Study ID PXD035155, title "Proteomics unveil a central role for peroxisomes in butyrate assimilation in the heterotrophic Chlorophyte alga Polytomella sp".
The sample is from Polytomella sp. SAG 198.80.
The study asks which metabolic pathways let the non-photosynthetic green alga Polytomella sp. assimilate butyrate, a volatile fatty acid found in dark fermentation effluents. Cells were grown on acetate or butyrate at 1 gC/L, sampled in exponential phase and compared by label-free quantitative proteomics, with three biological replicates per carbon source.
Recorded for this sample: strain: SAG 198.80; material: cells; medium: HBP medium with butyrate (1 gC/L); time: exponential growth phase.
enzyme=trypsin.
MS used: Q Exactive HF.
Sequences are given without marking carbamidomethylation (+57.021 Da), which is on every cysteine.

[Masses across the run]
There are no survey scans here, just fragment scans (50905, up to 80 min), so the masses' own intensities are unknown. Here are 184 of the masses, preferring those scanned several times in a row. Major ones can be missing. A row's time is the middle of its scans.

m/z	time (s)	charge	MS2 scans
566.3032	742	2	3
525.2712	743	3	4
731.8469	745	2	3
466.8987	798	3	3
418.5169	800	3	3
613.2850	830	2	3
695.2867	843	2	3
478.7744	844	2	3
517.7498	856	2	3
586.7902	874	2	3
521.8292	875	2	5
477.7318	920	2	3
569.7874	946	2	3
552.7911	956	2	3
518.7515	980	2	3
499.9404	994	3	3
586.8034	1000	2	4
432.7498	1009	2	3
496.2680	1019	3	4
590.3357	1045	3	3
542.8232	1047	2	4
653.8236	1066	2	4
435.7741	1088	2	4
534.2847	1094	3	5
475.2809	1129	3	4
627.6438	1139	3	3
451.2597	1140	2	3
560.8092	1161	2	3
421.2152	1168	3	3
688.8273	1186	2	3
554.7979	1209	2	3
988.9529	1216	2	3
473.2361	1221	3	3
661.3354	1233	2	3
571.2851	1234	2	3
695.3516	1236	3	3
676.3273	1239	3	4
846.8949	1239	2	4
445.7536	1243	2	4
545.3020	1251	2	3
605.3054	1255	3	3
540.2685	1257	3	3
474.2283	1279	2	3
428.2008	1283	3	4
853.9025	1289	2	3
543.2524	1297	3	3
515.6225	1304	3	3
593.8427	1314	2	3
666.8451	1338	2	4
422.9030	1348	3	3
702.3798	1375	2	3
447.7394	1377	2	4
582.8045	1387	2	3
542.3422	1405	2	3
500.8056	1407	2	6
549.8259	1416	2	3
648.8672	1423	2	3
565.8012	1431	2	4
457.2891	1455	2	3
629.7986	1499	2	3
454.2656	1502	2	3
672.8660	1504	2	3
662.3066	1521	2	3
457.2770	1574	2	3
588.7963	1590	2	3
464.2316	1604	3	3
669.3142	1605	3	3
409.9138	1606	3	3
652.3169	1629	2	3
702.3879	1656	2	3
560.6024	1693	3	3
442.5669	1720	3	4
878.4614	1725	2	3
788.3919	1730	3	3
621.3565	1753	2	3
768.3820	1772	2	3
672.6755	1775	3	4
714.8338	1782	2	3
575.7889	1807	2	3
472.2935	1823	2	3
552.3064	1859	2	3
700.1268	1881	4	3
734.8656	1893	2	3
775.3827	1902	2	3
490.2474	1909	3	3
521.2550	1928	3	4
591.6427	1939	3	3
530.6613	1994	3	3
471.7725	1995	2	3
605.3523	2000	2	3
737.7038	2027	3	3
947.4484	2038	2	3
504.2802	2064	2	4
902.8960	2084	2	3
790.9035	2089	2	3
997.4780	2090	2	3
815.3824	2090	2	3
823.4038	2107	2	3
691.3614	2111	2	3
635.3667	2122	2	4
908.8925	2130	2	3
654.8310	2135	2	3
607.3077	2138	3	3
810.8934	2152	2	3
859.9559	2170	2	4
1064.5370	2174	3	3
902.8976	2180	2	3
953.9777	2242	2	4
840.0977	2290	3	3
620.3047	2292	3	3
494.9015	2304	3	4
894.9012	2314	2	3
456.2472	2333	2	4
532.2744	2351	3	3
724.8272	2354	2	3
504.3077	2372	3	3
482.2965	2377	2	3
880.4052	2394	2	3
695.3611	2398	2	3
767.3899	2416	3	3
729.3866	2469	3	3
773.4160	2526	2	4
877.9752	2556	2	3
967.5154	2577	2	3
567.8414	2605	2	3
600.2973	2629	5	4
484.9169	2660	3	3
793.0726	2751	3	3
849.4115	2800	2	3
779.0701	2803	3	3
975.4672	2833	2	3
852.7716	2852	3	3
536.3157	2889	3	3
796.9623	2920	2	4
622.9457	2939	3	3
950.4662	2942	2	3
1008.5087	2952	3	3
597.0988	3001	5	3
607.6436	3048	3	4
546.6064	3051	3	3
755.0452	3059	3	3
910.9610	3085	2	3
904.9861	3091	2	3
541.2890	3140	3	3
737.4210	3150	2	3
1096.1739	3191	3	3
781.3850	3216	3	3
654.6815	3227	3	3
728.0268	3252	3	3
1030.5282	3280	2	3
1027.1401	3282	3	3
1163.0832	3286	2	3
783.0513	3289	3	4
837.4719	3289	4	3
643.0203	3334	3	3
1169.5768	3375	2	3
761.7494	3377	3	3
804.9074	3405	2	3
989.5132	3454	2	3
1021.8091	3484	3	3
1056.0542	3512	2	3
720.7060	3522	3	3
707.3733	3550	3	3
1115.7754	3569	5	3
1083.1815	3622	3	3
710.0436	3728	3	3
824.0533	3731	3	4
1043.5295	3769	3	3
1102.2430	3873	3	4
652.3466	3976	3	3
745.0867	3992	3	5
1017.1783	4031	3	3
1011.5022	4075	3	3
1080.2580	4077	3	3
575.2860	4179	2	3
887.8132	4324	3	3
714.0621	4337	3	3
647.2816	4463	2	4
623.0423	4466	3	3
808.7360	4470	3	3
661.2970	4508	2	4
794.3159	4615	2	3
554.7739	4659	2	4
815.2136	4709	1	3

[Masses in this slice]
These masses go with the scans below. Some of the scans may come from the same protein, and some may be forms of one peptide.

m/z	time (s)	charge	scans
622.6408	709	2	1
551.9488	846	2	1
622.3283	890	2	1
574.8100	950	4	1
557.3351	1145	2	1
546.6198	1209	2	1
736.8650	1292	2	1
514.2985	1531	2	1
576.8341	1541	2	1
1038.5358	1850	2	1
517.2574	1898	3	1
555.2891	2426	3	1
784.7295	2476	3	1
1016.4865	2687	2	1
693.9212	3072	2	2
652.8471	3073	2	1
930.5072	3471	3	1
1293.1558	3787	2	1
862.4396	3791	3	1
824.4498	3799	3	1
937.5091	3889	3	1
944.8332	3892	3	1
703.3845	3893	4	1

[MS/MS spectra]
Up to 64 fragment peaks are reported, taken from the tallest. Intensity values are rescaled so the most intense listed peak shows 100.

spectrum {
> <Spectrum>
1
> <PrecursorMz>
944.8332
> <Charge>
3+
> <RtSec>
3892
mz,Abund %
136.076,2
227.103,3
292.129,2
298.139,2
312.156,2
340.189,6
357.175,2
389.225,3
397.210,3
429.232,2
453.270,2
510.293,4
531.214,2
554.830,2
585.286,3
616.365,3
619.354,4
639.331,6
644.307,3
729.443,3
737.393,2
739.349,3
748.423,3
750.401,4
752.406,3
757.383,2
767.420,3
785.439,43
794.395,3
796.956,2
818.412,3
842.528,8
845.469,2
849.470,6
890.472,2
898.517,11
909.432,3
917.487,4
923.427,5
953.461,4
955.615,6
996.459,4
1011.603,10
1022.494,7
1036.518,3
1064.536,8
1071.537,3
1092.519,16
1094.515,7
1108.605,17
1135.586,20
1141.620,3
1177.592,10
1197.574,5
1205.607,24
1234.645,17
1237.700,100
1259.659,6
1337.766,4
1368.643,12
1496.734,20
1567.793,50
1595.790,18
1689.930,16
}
Proposed peptides:
* GIESVEGVEAVIYQVPEILPAEVLEK plus a sodium ion in place of a proton (+21.982 Da), site not determined [40%]
* anything else [60%]
Fragment annotation: 1237.700 [y11], 1567.793 [a15], 785.439 [y7], 1205.607 [b12], 1496.734 [b14], 1595.790 [b15], 1092.519 [b11], 1368.643 [b13], 898.517 [y8], 1011.603 [y9], 639.331 [int(PAEVLE)], 619.354 [y11^2], 510.293 [int(PAEVL)], 227.103 [int(PE)], 767.420 [y7-H2O], 397.210 [int(PAEV)], 453.270 [int(PEIL)], 292.129 [int(YQ)], 429.232 [int(IESV)], 136.076 [imm Y], 357.175 [int(GVEA)], 298.139 [int(PAE)]

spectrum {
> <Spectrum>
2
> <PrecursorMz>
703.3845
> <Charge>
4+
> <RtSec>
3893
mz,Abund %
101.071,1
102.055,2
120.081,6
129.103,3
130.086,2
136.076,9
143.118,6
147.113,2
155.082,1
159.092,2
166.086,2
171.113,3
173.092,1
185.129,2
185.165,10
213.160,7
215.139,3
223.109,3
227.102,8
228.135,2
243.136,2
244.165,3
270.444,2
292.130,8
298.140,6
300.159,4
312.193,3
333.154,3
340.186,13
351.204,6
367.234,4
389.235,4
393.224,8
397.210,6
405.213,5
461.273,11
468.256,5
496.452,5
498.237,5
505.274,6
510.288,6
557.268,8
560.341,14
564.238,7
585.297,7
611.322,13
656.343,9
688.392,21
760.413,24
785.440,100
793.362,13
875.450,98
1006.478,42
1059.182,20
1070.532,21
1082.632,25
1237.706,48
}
Proposed peptides:
* GIESVEGVEAVIYQVPEILPAEVLEK [90%]
Fragment annotation: 785.440 [y7], 1237.706 [y11], 1070.532 [b11], 688.392 [y6], 340.186 [int(PEI)], 136.076 [imm Y], 393.224 [y7^2], 397.210 [int(PAEV)], 143.118 [a2], 298.140 [int(PAE)], 405.213 [int(IYQ)], 300.159 [b3], 389.235 [y3], 129.103 [y1-H2O], 171.113 [b2], 147.113 [y1], 130.086 [y1-NH3], 102.055 [imm E], 101.071 [imm Q]

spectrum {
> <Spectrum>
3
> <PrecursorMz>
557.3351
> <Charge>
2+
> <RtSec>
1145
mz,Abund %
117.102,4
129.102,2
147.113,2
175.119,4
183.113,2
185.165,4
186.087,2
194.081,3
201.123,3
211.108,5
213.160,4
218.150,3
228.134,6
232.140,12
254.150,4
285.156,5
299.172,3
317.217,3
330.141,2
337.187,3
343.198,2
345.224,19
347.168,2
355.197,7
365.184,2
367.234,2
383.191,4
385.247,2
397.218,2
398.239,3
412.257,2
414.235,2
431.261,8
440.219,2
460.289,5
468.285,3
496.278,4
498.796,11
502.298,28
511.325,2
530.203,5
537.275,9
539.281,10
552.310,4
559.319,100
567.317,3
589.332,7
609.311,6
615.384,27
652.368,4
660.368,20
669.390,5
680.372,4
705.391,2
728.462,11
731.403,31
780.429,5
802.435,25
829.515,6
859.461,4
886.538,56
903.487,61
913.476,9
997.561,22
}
Proposed peptides:
* VQGTLIANVAK [99%]
Fragment annotation: 886.538 [y9], 502.298 [y5], 615.384 [y6], 997.561 [y10-NH3], 728.462 [y7], 498.796 [y10-H2O^2], 431.261 [y4], 829.515 [y8], 228.134 [b2], 780.429 [b8-NH3], 211.108 [b2-NH3], 285.156 [b3], 317.217 [y3], 201.123 [y2-NH3], 218.150 [y2], 398.239 [int(IANV)], 299.172 [int(IAN)], 412.257 [int(LIAN)], 385.247 [int(GTLI)], 414.235 [y4-NH3], 147.113 [y1], 129.102 [y1-H2O]

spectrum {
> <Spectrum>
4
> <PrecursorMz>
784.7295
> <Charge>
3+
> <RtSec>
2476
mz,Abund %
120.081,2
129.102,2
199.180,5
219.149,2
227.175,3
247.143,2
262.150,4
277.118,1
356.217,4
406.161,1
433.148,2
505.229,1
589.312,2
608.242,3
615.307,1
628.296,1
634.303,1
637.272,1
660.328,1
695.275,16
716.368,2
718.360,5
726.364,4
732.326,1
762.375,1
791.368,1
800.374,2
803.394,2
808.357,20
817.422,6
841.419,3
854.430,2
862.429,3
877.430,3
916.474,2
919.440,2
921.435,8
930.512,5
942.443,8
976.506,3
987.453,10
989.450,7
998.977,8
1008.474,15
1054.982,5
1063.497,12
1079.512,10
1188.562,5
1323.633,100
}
Proposed peptides:
* IIELCSGQKPFASILSCADSR [99%]
Fragment annotation: 1323.633 [y12], 808.357 [y7], 695.275 [y6], 1008.474 [y9], 1063.497 [y19^2], 1079.512 [y10], 921.435 [y8], 942.443 [y17^2], 998.977 [y18^2], 1054.982 [y19-NH3^2], 199.180 [a2], 262.150 [y2], 356.217 [b3], 726.364 [y13^2], 862.429 [y16^2], 227.175 [b2], 608.242 [y5], 716.368 [b6], 120.081 [imm F], 433.148 [int(CSGQ)]

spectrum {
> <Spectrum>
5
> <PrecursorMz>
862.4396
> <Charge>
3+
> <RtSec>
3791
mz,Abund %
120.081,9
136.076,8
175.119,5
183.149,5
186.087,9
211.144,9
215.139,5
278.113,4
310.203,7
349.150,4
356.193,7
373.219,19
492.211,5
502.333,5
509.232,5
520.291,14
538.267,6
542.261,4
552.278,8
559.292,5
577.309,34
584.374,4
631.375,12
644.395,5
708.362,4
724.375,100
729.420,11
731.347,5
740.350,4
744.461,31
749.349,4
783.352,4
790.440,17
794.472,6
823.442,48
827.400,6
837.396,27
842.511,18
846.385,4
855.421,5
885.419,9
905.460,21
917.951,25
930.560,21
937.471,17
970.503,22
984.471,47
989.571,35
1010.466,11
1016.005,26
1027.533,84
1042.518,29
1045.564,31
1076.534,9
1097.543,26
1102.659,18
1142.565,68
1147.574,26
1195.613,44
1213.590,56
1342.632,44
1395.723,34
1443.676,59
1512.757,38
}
Proposed peptides:
* ANYPIITAANLTEADGFVFGFPTR [99%]
Fragment annotation: 724.375 [y6], 1027.533 [y9], 1142.565 [y10], 1443.676 [y13], 1213.590 [y11], 823.442 [y7], 1342.632 [y12], 577.309 [y5], 970.503 [y8], 373.219 [y3], 520.291 [y4], 211.144 [int(PI)], 120.081 [imm F], 186.087 [b2], 136.076 [imm Y], 356.193 [y3-NH3], 827.400 [y15-NH3^2], 175.119 [y1], 183.149 [int(PI-CO)], 559.292 [b5], 215.139 [int(IT)], 542.261 [b5-NH3], 278.113 [int(NY)], 349.150 [b3]

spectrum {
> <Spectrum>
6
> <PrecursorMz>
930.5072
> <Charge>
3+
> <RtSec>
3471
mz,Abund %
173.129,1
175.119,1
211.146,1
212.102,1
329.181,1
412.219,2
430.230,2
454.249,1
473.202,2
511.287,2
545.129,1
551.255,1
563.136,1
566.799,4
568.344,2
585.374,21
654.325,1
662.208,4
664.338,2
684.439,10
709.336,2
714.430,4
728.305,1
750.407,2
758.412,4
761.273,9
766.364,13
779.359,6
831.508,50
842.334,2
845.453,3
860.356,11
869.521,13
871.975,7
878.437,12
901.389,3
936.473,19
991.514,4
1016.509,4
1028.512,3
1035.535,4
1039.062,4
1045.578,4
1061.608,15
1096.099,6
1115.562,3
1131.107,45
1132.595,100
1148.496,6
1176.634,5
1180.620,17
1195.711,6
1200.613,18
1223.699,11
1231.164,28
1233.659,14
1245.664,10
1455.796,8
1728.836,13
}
Proposed peptides:
* SLQTVALRPSGIFGEGDMVFVPTLVR [99%]
Fragment annotation: 831.508 [y7], 1131.107 [y21^2], 1231.164 [y23^2], 585.374 [y5], 1061.608 [y9], 1233.659 [y11], 869.521 [b8], 1223.699 [b12], 684.439 [y6], 1195.711 [a12], 1176.634 [y10], 1039.062 [y19^2], 412.219 [b4-H2O], 511.287 [b5-H2O], 568.344 [y5-NH3], 430.230 [b4], 173.129 [a2], 175.119 [y1], 329.181 [b3]

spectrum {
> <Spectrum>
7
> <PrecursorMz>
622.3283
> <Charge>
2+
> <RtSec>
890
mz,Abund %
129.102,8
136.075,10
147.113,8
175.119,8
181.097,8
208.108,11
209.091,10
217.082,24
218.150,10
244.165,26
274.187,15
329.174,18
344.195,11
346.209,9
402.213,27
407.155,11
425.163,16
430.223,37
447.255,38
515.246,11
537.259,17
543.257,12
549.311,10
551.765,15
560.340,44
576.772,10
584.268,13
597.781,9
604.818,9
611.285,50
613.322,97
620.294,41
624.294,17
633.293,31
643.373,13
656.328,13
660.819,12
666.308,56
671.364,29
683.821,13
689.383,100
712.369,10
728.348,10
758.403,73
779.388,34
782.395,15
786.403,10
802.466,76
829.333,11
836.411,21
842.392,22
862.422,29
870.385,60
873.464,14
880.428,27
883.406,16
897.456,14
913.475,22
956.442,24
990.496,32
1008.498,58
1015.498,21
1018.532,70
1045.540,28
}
Proposed peptides:
* QPSEIELTQAK [99%]
Fragment annotation: 689.383 [y6], 613.322 [prec-H2O^2], 802.466 [y7], 1018.532 [y9], 1008.498 [b9-H2O], 666.308 [b6-H2O], 560.340 [y5], 447.255 [y4], 779.388 [b7-H2O], 217.082 [int(SE)], 425.163 [b4-NH3], 208.108 [b2-H2O], 209.091 [b2-NH3], 218.150 [y2], 346.209 [y3], 129.102 [y1-H2O], 147.113 [y1]

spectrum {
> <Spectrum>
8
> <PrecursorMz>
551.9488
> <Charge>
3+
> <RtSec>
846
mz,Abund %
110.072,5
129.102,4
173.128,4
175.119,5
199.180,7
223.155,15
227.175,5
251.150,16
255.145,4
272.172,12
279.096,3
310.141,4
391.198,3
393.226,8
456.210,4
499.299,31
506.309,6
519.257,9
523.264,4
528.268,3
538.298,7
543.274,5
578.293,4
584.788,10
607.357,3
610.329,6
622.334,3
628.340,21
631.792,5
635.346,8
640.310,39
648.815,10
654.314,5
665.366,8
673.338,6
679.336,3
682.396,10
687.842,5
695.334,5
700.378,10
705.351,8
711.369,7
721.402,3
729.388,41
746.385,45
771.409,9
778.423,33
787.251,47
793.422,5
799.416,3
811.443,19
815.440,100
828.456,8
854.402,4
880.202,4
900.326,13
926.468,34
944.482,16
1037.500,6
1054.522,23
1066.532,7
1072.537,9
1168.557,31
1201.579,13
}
Proposed peptides:
* GVVHITGGGM[+15.9949]TENIPR [99%]
Fragment annotation: 729.388 [y6], 926.468 [y9-CH4SO], 778.423 [b9], 499.299 [y4], 628.340 [y5], 272.172 [y2], 393.226 [b4], 506.309 [b5], 610.329 [y5-H2O], 175.119 [y1], 110.072 [imm H], 255.145 [y2-NH3], 129.102 [a2], 607.357 [b6], 721.402 [b8]

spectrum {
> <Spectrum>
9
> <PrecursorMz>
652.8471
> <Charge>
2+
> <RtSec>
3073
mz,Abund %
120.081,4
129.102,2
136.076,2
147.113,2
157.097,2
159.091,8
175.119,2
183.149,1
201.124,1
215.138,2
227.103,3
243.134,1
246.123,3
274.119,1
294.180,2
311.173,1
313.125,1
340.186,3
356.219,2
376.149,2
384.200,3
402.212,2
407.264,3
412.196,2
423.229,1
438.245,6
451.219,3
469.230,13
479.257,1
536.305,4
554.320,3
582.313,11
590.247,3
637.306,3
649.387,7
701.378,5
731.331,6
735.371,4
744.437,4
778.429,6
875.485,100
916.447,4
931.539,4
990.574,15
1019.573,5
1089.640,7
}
Proposed peptides:
* VGSWPELELFK [99%]
Fragment annotation: 875.485 [y7], 469.230 [int(PELE)], 582.313 [int(PELEL)], 159.091 [imm W], 649.387 [y5], 778.429 [y6], 438.245 [y7^2], 536.305 [y4], 120.081 [imm F], 227.103 [int(PE)], 340.186 [int(PEL)], 407.264 [y3], 246.123 [int(SW-CO)], 215.138 [int(EL-CO)], 412.196 [b4-H2O], 356.219 [int(LEL)], 147.113 [y1], 129.102 [a2], 157.097 [b2], 294.180 [y2], 274.119 [int(SW)], 243.134 [int(EL)]

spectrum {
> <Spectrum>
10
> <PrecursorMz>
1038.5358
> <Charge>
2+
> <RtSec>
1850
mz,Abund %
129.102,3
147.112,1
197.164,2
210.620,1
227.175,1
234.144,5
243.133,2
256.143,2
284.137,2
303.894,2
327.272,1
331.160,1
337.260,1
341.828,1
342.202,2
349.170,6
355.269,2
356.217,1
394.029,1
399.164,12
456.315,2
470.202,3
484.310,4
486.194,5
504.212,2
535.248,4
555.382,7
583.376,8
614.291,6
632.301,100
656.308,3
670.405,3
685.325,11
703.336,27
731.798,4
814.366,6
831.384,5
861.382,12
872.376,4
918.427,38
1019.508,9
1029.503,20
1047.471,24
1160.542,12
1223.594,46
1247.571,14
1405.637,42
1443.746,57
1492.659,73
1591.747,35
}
Proposed peptides:
* KILEVSGTSLESQAPWDSK selected as M+1 [99%]
Fragment annotation: 632.301 [y5], 1492.659 [y14], 1443.746 [b14], 1405.637 [y13], 918.427 [y8], 1591.747 [y15], 703.336 [y6], 1047.471 [y9], 1029.503 [prec-NH3^2], 1247.571 [y11], 1160.542 [y10], 399.164 [int(PWD)], 685.325 [y6-H2O], 583.376 [b5], 555.382 [a5], 349.170 [y3], 614.291 [y5-H2O], 814.366 [y7-NH3], 234.144 [y2], 831.384 [y7], 486.194 [int(PWDS)], 484.310 [b4], 535.248 [y4], 129.102 [y1-H2O], 670.405 [b6], 470.202 [int(APWD)], 456.315 [a4], 355.269 [b3], 243.133 [int(LE)], 342.202 [int(LEV)], 284.137 [int(PW)], 256.143 [int(PW-CO)], 337.260 [b3-H2O], 327.272 [a3], 356.217 [int(ILE)], 331.160 [y3-H2O], 147.112 [y1], 227.175 [int(IL)]

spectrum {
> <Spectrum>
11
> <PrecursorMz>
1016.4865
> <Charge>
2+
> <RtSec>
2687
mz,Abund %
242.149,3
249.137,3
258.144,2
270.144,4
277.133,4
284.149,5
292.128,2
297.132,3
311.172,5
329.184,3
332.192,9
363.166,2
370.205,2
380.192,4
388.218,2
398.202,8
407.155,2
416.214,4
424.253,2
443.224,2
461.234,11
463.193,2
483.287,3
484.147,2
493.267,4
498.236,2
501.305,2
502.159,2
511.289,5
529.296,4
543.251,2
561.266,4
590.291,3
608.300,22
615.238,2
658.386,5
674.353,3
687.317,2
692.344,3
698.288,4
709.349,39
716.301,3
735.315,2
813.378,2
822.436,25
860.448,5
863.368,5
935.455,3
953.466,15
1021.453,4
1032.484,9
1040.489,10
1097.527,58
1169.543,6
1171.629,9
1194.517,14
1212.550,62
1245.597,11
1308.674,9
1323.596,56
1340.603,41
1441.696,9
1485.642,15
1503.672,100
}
Proposed peptides:
* AGLSSLYQDGSMLTFEGQK [99%]
Fragment annotation: 1503.672 [y13], 1212.550 [y11], 1097.527 [y10], 1323.596 [y12-NH3], 1340.603 [y12], 709.349 [y6], 822.436 [y7], 608.300 [y5], 1485.642 [y13-H2O], 953.466 [y8], 461.234 [y4], 1040.489 [y9], 332.192 [y3], 398.202 [b5-H2O], 511.289 [b6-H2O], 311.172 [b4-H2O], 529.296 [b6], 416.214 [b5], 935.455 [b9], 329.184 [b4], 590.291 [y5-H2O], 242.149 [b3], 674.353 [b7-H2O], 501.305 [a6], 388.218 [a5], 258.144 [y2-NH3], 292.128 [int(YQ)], 443.224 [y4-H2O], 407.155 [int(YQD)]

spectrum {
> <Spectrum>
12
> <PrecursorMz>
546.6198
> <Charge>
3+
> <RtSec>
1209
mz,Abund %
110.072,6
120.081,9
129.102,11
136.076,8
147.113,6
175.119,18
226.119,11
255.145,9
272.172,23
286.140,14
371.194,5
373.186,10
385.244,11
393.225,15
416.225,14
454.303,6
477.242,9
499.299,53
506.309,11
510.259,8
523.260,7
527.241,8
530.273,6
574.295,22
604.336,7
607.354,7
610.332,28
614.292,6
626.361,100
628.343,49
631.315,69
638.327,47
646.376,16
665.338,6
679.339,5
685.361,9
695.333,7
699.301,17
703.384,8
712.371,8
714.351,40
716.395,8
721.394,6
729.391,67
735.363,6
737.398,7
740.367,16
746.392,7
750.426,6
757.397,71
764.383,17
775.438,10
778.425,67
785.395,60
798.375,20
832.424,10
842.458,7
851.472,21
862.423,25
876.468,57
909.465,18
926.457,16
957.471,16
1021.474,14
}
Relative to scan 8, the neutral mass is about 15.99 Da lighter. Shared peaks include scan 8's b6, b8, b9, y1, y2, y4, y5 and y6.
Proposed peptides:
* GVVHITGGGMTENIPR [99%]
Fragment annotation: 778.425 [b9], 729.391 [y6], 499.299 [y4], 628.343 [y5], 610.332 [y5-H2O], 272.172 [y2], 909.465 [b10], 175.119 [y1], 646.376 [b7-H2O], 393.225 [b4], 129.102 [a2], 506.309 [b5], 255.145 [y2-NH3], 712.371 [y6-NH3], 703.384 [b8-H2O], 607.354 [b6], 721.394 [b8], 110.072 [imm H], 750.426 [a9]

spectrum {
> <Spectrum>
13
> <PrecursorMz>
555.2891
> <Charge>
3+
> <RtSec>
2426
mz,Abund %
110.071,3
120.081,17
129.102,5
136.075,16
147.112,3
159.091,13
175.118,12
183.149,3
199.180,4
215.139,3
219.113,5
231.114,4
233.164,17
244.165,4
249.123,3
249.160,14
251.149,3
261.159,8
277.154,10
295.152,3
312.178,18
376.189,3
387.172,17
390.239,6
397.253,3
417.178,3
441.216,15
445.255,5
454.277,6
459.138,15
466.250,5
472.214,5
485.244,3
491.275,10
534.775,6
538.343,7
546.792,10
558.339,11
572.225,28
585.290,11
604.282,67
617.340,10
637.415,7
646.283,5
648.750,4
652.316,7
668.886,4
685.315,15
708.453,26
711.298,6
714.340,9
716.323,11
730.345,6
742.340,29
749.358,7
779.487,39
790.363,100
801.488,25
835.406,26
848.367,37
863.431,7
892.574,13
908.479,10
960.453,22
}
Proposed peptides:
* IYIIYYSMYGHIK [90%]
Fragment annotation: 835.406 [y7], 136.075 [imm Y], 249.160 [a2], 617.340 [y5], 277.154 [b2], 454.277 [y4], 390.239 [b3], 129.102 [y1-H2O], 110.071 [imm H], 147.112 [y1], 397.253 [y3]

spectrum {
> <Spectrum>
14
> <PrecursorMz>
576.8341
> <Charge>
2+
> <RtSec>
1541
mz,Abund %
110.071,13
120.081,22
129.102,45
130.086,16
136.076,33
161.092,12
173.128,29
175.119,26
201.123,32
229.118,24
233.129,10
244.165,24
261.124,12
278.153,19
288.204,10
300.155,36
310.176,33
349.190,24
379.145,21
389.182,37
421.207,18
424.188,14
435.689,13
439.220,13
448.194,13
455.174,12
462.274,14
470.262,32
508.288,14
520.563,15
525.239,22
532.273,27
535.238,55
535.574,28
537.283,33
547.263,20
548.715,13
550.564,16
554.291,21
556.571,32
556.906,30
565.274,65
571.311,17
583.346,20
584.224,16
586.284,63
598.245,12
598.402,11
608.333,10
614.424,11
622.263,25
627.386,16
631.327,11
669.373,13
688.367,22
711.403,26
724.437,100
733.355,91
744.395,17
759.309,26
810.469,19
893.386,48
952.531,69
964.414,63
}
Proposed peptides:
* SLAAVQLPEPK [99%]
Fragment annotation: 952.531 [y9], 129.102 [y1-H2O], 201.123 [b2], 470.262 [y4], 173.128 [a2], 711.403 [y6], 244.165 [y2], 583.346 [y5], 810.469 [y7], 130.086 [y1-NH3]
Apparently also in the isolation window: TSACFFEYK (2+), giving 310.176 [y2], 439.220 [y3], 586.284 [y4], 733.355 [y5], 893.386 [y6]

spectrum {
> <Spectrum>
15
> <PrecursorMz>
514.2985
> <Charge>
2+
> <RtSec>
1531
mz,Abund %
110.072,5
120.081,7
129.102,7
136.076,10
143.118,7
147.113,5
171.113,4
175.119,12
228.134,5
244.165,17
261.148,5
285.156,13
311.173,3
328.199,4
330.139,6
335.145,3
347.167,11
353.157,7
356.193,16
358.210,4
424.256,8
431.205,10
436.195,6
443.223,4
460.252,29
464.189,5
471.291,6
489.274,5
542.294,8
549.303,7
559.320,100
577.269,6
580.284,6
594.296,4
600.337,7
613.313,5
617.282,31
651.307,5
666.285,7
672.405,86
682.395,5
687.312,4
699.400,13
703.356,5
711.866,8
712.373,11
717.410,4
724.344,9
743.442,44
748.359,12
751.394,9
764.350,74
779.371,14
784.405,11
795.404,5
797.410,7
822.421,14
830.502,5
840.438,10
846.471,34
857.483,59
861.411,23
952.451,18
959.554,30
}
Proposed peptides:
* GLNAIVIGDR [99%]
Fragment annotation: 559.320 [y5], 672.405 [y6], 857.483 [y8], 743.442 [y7], 460.252 [y4], 356.193 [b4], 285.156 [b3], 175.119 [y1], 347.167 [y3], 542.294 [y5-NH3], 143.118 [a2], 330.139 [y3-NH3], 228.134 [int(LN)], 443.223 [y4-NH3], 328.199 [a4], 171.113 [b2]

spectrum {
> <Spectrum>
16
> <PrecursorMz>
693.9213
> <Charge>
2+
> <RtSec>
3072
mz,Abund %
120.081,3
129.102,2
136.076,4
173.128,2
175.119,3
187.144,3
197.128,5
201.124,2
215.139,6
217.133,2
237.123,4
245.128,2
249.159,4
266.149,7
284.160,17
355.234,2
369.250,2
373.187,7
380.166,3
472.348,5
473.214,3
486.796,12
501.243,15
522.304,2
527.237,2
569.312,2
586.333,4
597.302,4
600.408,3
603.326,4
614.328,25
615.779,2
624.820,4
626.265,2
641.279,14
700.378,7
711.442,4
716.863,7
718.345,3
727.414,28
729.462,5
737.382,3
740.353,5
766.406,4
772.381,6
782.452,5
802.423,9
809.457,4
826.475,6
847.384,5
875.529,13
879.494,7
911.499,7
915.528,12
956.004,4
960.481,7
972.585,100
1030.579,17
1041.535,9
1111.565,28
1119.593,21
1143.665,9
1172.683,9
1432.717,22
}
Proposed peptides:
* LTSLPFQQLLVK [90%]
Fragment annotation: 972.585 [y8], 727.414 [int(PFQQLL)], 614.328 [int(PFQQL)], 284.160 [b3-H2O], 501.243 [int(PFQQ)], 875.529 [y7], 486.796 [y8^2], 373.187 [int(PFQ)], 215.139 [b2], 197.128 [b2-H2O], 472.348 [y4], 711.442 [y6-NH3], 600.408 [y5], 187.144 [a2], 120.081 [imm F], 355.234 [int(QLL)], 129.102 [y1-H2O]

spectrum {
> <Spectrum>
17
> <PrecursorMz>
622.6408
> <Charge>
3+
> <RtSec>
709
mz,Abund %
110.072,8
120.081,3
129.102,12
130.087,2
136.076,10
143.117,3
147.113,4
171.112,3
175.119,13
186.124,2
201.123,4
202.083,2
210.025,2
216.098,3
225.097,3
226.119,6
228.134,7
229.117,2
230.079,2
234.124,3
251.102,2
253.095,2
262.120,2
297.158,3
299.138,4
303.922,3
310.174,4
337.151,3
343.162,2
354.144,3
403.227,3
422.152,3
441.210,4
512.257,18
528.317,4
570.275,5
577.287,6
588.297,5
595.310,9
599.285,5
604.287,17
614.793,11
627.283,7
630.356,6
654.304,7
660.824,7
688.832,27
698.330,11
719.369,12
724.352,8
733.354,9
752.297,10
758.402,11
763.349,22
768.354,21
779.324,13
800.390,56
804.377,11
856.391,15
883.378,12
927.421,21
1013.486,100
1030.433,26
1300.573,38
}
Proposed peptides:
* AVGLPQSQASASAADAHER [99%]
Fragment annotation: 1300.573 [y13], 763.349 [y15^2], 927.421 [y9], 512.257 [y4], 856.391 [y8], 175.119 [y1], 110.072 [imm H], 228.134 [b3], 627.283 [y5], 441.210 [int(PQSQ)], 143.117 [a2], 171.112 [b2]

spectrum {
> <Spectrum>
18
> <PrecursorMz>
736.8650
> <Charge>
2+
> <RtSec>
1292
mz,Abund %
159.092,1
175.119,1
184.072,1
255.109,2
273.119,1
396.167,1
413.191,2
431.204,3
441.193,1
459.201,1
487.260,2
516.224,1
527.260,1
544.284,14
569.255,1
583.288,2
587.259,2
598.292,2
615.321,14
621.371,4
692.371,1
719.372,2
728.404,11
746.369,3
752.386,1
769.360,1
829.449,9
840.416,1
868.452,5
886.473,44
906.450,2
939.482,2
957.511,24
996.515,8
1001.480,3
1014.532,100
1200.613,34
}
Proposed peptides:
* GGSAWGAGTLAGPTGGR [99%]
Fragment annotation: 1014.532 [y12], 886.473 [y10], 1200.613 [y13], 957.511 [y11], 615.321 [y7], 544.284 [y6], 728.404 [y8], 829.449 [y9], 996.515 [y12-H2O], 431.204 [a5], 598.292 [y7-NH3], 487.260 [y5], 255.109 [b4-H2O], 587.259 [b7], 527.260 [y6-NH3], 159.092 [imm W], 516.224 [b6], 459.201 [b5], 175.119 [y1], 184.072 [b3-H2O], 273.119 [b4]

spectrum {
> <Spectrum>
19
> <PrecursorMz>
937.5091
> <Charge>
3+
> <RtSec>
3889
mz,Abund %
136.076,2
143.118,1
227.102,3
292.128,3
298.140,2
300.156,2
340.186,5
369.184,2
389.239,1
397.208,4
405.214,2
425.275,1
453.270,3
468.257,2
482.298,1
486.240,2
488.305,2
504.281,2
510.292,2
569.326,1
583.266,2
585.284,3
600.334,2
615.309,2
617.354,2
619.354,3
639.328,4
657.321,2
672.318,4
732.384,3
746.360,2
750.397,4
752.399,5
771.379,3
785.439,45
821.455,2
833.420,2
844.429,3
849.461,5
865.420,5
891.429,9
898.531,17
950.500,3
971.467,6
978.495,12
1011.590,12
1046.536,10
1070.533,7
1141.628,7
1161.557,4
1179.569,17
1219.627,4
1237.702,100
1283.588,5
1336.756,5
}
The same neutral mass as scan 2, in a different charge state and at about the same time. The peaks in common include that scan's b3, b11, y3, y7 and y11.
Proposed peptides:
* GIESVEGVEAVIYQVPEILPAEVLEK [99%]
Fragment annotation: 1237.702 [y11], 785.439 [y7], 898.531 [y8], 1011.590 [y9], 1070.533 [b11], 971.467 [b10], 340.186 [int(PEI)], 1336.756 [y12], 397.208 [int(PAEV)], 672.318 [b7], 619.354 [y11^2], 227.102 [int(PE)], 453.270 [int(PEIL)], 771.379 [b8], 292.128 [int(YQ)], 369.184 [b4-H2O], 600.334 [y5-NH3], 617.354 [y5], 136.076 [imm Y], 510.292 [int(PAEVL)], 488.305 [y4], 504.281 [int(VIYQ)], 405.214 [int(IYQ)], 300.156 [b3], 298.140 [int(PAE)], 615.309 [b6], 389.239 [y3], 143.118 [a2]

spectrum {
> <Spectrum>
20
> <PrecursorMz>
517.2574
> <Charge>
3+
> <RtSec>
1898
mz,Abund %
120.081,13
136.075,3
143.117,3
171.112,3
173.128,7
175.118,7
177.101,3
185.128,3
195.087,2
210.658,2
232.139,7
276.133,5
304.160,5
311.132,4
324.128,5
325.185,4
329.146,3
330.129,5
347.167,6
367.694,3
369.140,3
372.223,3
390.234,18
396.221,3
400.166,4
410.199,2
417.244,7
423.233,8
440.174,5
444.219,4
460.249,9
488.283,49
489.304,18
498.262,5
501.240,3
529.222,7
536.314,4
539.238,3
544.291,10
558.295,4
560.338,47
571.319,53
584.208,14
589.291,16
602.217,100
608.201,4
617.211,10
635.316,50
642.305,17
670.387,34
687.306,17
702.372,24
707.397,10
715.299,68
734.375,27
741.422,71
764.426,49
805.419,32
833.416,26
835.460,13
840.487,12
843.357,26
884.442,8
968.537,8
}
Proposed peptides:
* HGEYDLAGFAVGSVK [99%]
Fragment annotation: 602.217 [b5], 715.299 [b6], 764.426 [y8], 560.338 [y6], 843.357 [b8], 489.304 [y5], 390.234 [y4], 687.306 [a6], 584.208 [b5-H2O], 835.460 [y9], 120.081 [imm F], 707.397 [y7], 347.167 [int(AGFA)], 324.128 [b3], 276.133 [int(AGF)], 136.075 [imm Y], 372.223 [y4-H2O], 195.087 [b2]
Apparently also in the isolation window: IAEEAGAVAVM[+15.9949]ALER (3+), giving 175.118 [y1], 185.128 [b2], 304.160 [y2], 417.244 [y3], 488.283 [y4], 635.316 [y5], 642.305 [b7], 805.419 [y7]

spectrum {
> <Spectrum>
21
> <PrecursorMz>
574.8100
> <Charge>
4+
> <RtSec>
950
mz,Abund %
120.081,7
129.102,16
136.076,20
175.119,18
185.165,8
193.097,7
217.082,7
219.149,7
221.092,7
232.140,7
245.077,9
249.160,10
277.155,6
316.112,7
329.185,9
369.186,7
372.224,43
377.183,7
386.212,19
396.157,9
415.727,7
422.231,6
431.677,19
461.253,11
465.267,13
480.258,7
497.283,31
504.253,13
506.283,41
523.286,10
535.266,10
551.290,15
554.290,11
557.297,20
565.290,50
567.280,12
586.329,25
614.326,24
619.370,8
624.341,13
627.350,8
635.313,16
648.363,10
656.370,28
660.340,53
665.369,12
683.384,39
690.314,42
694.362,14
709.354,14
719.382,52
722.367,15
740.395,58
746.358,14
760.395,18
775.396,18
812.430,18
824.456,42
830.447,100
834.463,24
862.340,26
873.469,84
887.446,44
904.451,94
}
Proposed peptides:
* VKRPNDYNAAVAGSLGPTVPNR [90%]
Fragment annotation: 873.469 [b7], 740.395 [y7], 565.290 [b10^2], 683.384 [y6], 586.329 [y5], 136.076 [imm Y], 386.212 [y3], 175.119 [y1], 722.367 [b14^2], 665.369 [y6-H2O], 369.186 [y3-NH3]

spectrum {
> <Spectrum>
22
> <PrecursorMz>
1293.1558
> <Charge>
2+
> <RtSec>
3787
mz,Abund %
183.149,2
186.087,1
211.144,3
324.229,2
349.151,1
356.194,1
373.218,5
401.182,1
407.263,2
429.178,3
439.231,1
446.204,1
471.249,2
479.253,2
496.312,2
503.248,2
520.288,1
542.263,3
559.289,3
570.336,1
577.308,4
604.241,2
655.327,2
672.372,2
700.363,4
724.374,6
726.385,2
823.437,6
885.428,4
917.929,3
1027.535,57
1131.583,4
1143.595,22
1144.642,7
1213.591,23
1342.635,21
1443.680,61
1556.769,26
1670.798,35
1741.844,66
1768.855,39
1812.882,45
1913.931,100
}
Same neutral mass as scan 5, in a different charge state and at about the same time. Recurring here: scan 5's y4, y5, y6, y7, y9, y11, y12 and y13.
Proposed peptides:
* ANYPIITAANLTEADGFVFGFPTR [99%]
Fragment annotation: 1913.931 [y18], 1741.844 [y16], 1443.680 [y13], 1027.535 [y9], 1812.882 [y17], 1670.798 [y15], 1556.769 [y14], 1213.591 [y11], 1342.635 [y12], 823.437 [y7], 724.374 [y6], 373.218 [y3], 577.308 [y5], 211.144 [int(PI)], 429.178 [b4-NH3], 542.263 [b5-NH3], 559.289 [b5], 183.149 [int(PI-CO)], 324.229 [int(PII)], 496.312 [int(PIITA)], 672.372 [b6], 186.087 [b2], 520.288 [y4], 349.151 [b3], 356.194 [y3-NH3], 446.204 [b4]

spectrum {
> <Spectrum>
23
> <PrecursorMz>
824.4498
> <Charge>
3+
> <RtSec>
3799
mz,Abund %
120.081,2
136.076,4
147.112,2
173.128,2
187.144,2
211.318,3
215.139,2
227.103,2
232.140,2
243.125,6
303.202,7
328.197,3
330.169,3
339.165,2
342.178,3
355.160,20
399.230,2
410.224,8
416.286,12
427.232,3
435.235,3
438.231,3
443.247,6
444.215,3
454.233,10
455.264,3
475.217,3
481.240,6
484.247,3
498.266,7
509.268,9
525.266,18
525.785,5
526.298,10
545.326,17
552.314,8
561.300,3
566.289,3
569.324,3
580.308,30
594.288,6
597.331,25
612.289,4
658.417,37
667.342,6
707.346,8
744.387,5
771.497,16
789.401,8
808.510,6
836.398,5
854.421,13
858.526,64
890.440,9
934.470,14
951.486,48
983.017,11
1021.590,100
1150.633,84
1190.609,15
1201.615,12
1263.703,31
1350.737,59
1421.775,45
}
Proposed peptides:
* VAGNIAAPEQVASLEYSILELGVK [99%]
Fragment annotation: 1021.590 [y9], 1150.633 [y10], 858.526 [y8], 1350.737 [y12], 951.486 [b10], 1421.775 [y13], 658.417 [y6], 1263.703 [y11], 580.308 [b7-NH3], 597.331 [b7], 355.160 [int(PEQ)], 525.266 [int(PEQVA)], 545.326 [y5], 771.497 [y7], 1190.609 [b13-H2O], 934.470 [b10-NH3], 416.286 [y4], 526.298 [b6], 509.268 [b6-NH3], 303.202 [y3], 443.247 [int(SILE)], 136.076 [imm Y], 438.231 [b5-NH3], 455.264 [b5], 342.178 [b4], 227.103 [int(PE)], 147.112 [y1]

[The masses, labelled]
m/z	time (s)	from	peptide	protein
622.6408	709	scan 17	AVGLPQSQASASAADAHER	Splicing factor U2af large subunit (A0A7S0USS5)
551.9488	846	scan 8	GVVHITGGGM[+15.9949]TENIPR	Phosphoribosylformylglycinamidine cyclo-ligase (A0A7S0VJZ2)
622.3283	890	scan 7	QPSEIELTQAK	NAD(P)H dehydrogenase (quinone) (A0A7S0V6V8)
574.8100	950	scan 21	VKRPNDYNAAVAGSLGPTVPNR	Splicing factor U2af large subunit (A0A7S0USS5)
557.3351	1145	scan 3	VQGTLIANVAK	NAD(P)H dehydrogenase (quinone) (A0A7S0V6V8)
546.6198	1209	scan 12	GVVHITGGGMTENIPR	Phosphoribosylformylglycinamidine cyclo-ligase (A0A7S0VJZ2)
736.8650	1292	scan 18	GGSAWGAGTLAGPTGGR	NAD(P)H dehydrogenase (quinone) (A0A7S0V6V8)
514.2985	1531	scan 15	GLNAIVIGDR	Splicing factor U2af large subunit (A0A7S0USS5)
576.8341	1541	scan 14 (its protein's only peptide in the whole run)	SLAAVQLPEPK	Uncharacterized protein (A0A7S0VAL5) (rests on one peptide)
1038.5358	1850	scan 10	KILEVSGTSLESQAPWDSK selected as M+1	Phosphoribosylformylglycinamidine cyclo-ligase (A0A7S0VJZ2)
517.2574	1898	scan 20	HGEYDLAGFAVGSVK	Phosphoribosylformylglycinamidine cyclo-ligase (A0A7S0VJZ2)
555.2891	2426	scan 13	IYIIYYSMYGHIK	NAD(P)H dehydrogenase (quinone) (A0A7S0V6V8)
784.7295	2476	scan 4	IIELCSGQKPFASILSCADSR	Carbonic anhydrase (A0A7S0VDS3)
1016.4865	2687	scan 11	AGLSSLYQDGSMLTFEGQK	NTF2-related export protein (A0A7S0V9N3)
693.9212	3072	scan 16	LTSLPFQQLLVK	NTF2-related export protein (A0A7S0V9N3)
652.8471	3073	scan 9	VGSWPELELFK	Phosphoribosylformylglycinamidine cyclo-ligase (A0A7S0VJZ2)
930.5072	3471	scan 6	SLQTVALRPSGIFGEGDMVFVPTLVR	3-beta hydroxysteroid dehydrogenase/isomerase domain-containing protein (A0A7S0VJY4)
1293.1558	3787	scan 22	ANYPIITAANLTEADGFVFGFPTR	NAD(P)H dehydrogenase (quinone) (A0A7S0V6V8)
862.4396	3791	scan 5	ANYPIITAANLTEADGFVFGFPTR	NAD(P)H dehydrogenase (quinone) (A0A7S0V6V8)
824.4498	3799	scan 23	VAGNIAAPEQVASLEYSILELGVK	Carbonic anhydrase (A0A7S0VDS3)
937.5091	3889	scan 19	GIESVEGVEAVIYQVPEILPAEVLEK	NAD(P)H dehydrogenase (quinone) (A0A7S0V6V8)
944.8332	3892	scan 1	GIESVEGVEAVIYQVPEILPAEVLEK + a sodium ion in place of a proton (+21.982 Da) (site open) (only a guess)	NAD(P)H dehydrogenase (quinone) (A0A7S0V6V8), if the peptide is right
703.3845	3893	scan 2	GIESVEGVEAVIYQVPEILPAEVLEK	NAD(P)H dehydrogenase (quinone) (A0A7S0V6V8)

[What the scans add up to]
- Scans 2, 3, 5, 7, 13, 18, 19 and 22: 6 peptides of NAD(P)H dehydrogenase (quinone) (PPAR00522_LOCUS15298, A0A7S0V6V8, Polytomella parva). These scans cover residues 5-17, 26-51, 58-81 and 160-198 of its 202 residues. Scan 1 may belong here too.
- Scans 4 and 23: 2 peptides of Carbonic anhydrase (PPAR00522_LOCUS15150, A0A7S0VDS3, Polytomella parva). These scans cover residues 65-85 and 104-127 of its 232 residues.
- Scans 8, 9, 10, 12 and 20: 4 peptides of Phosphoribosylformylglycinamidine cyclo-ligase (PPAR00522_LOCUS17058, A0A7S0VJZ2, Polytomella parva). These scans cover residues 172-186, 221-239, 268-283 and 295-305 of its 362 residues.
- Scans 11 and 16: 2 peptides of NTF2-related export protein (PPAR00522_LOCUS16793, A0A7S0V9N3, Polytomella parva). These scans cover residues 33-51 and 61-72 of its 131 residues.
- Scans 15, 17 and 21: 3 peptides of Splicing factor U2af large subunit (PPAR00522_LOCUS7038, A0A7S0USS5, Polytomella parva). These scans cover residues 240-261, 267-285 and 344-353 of its 488 residues.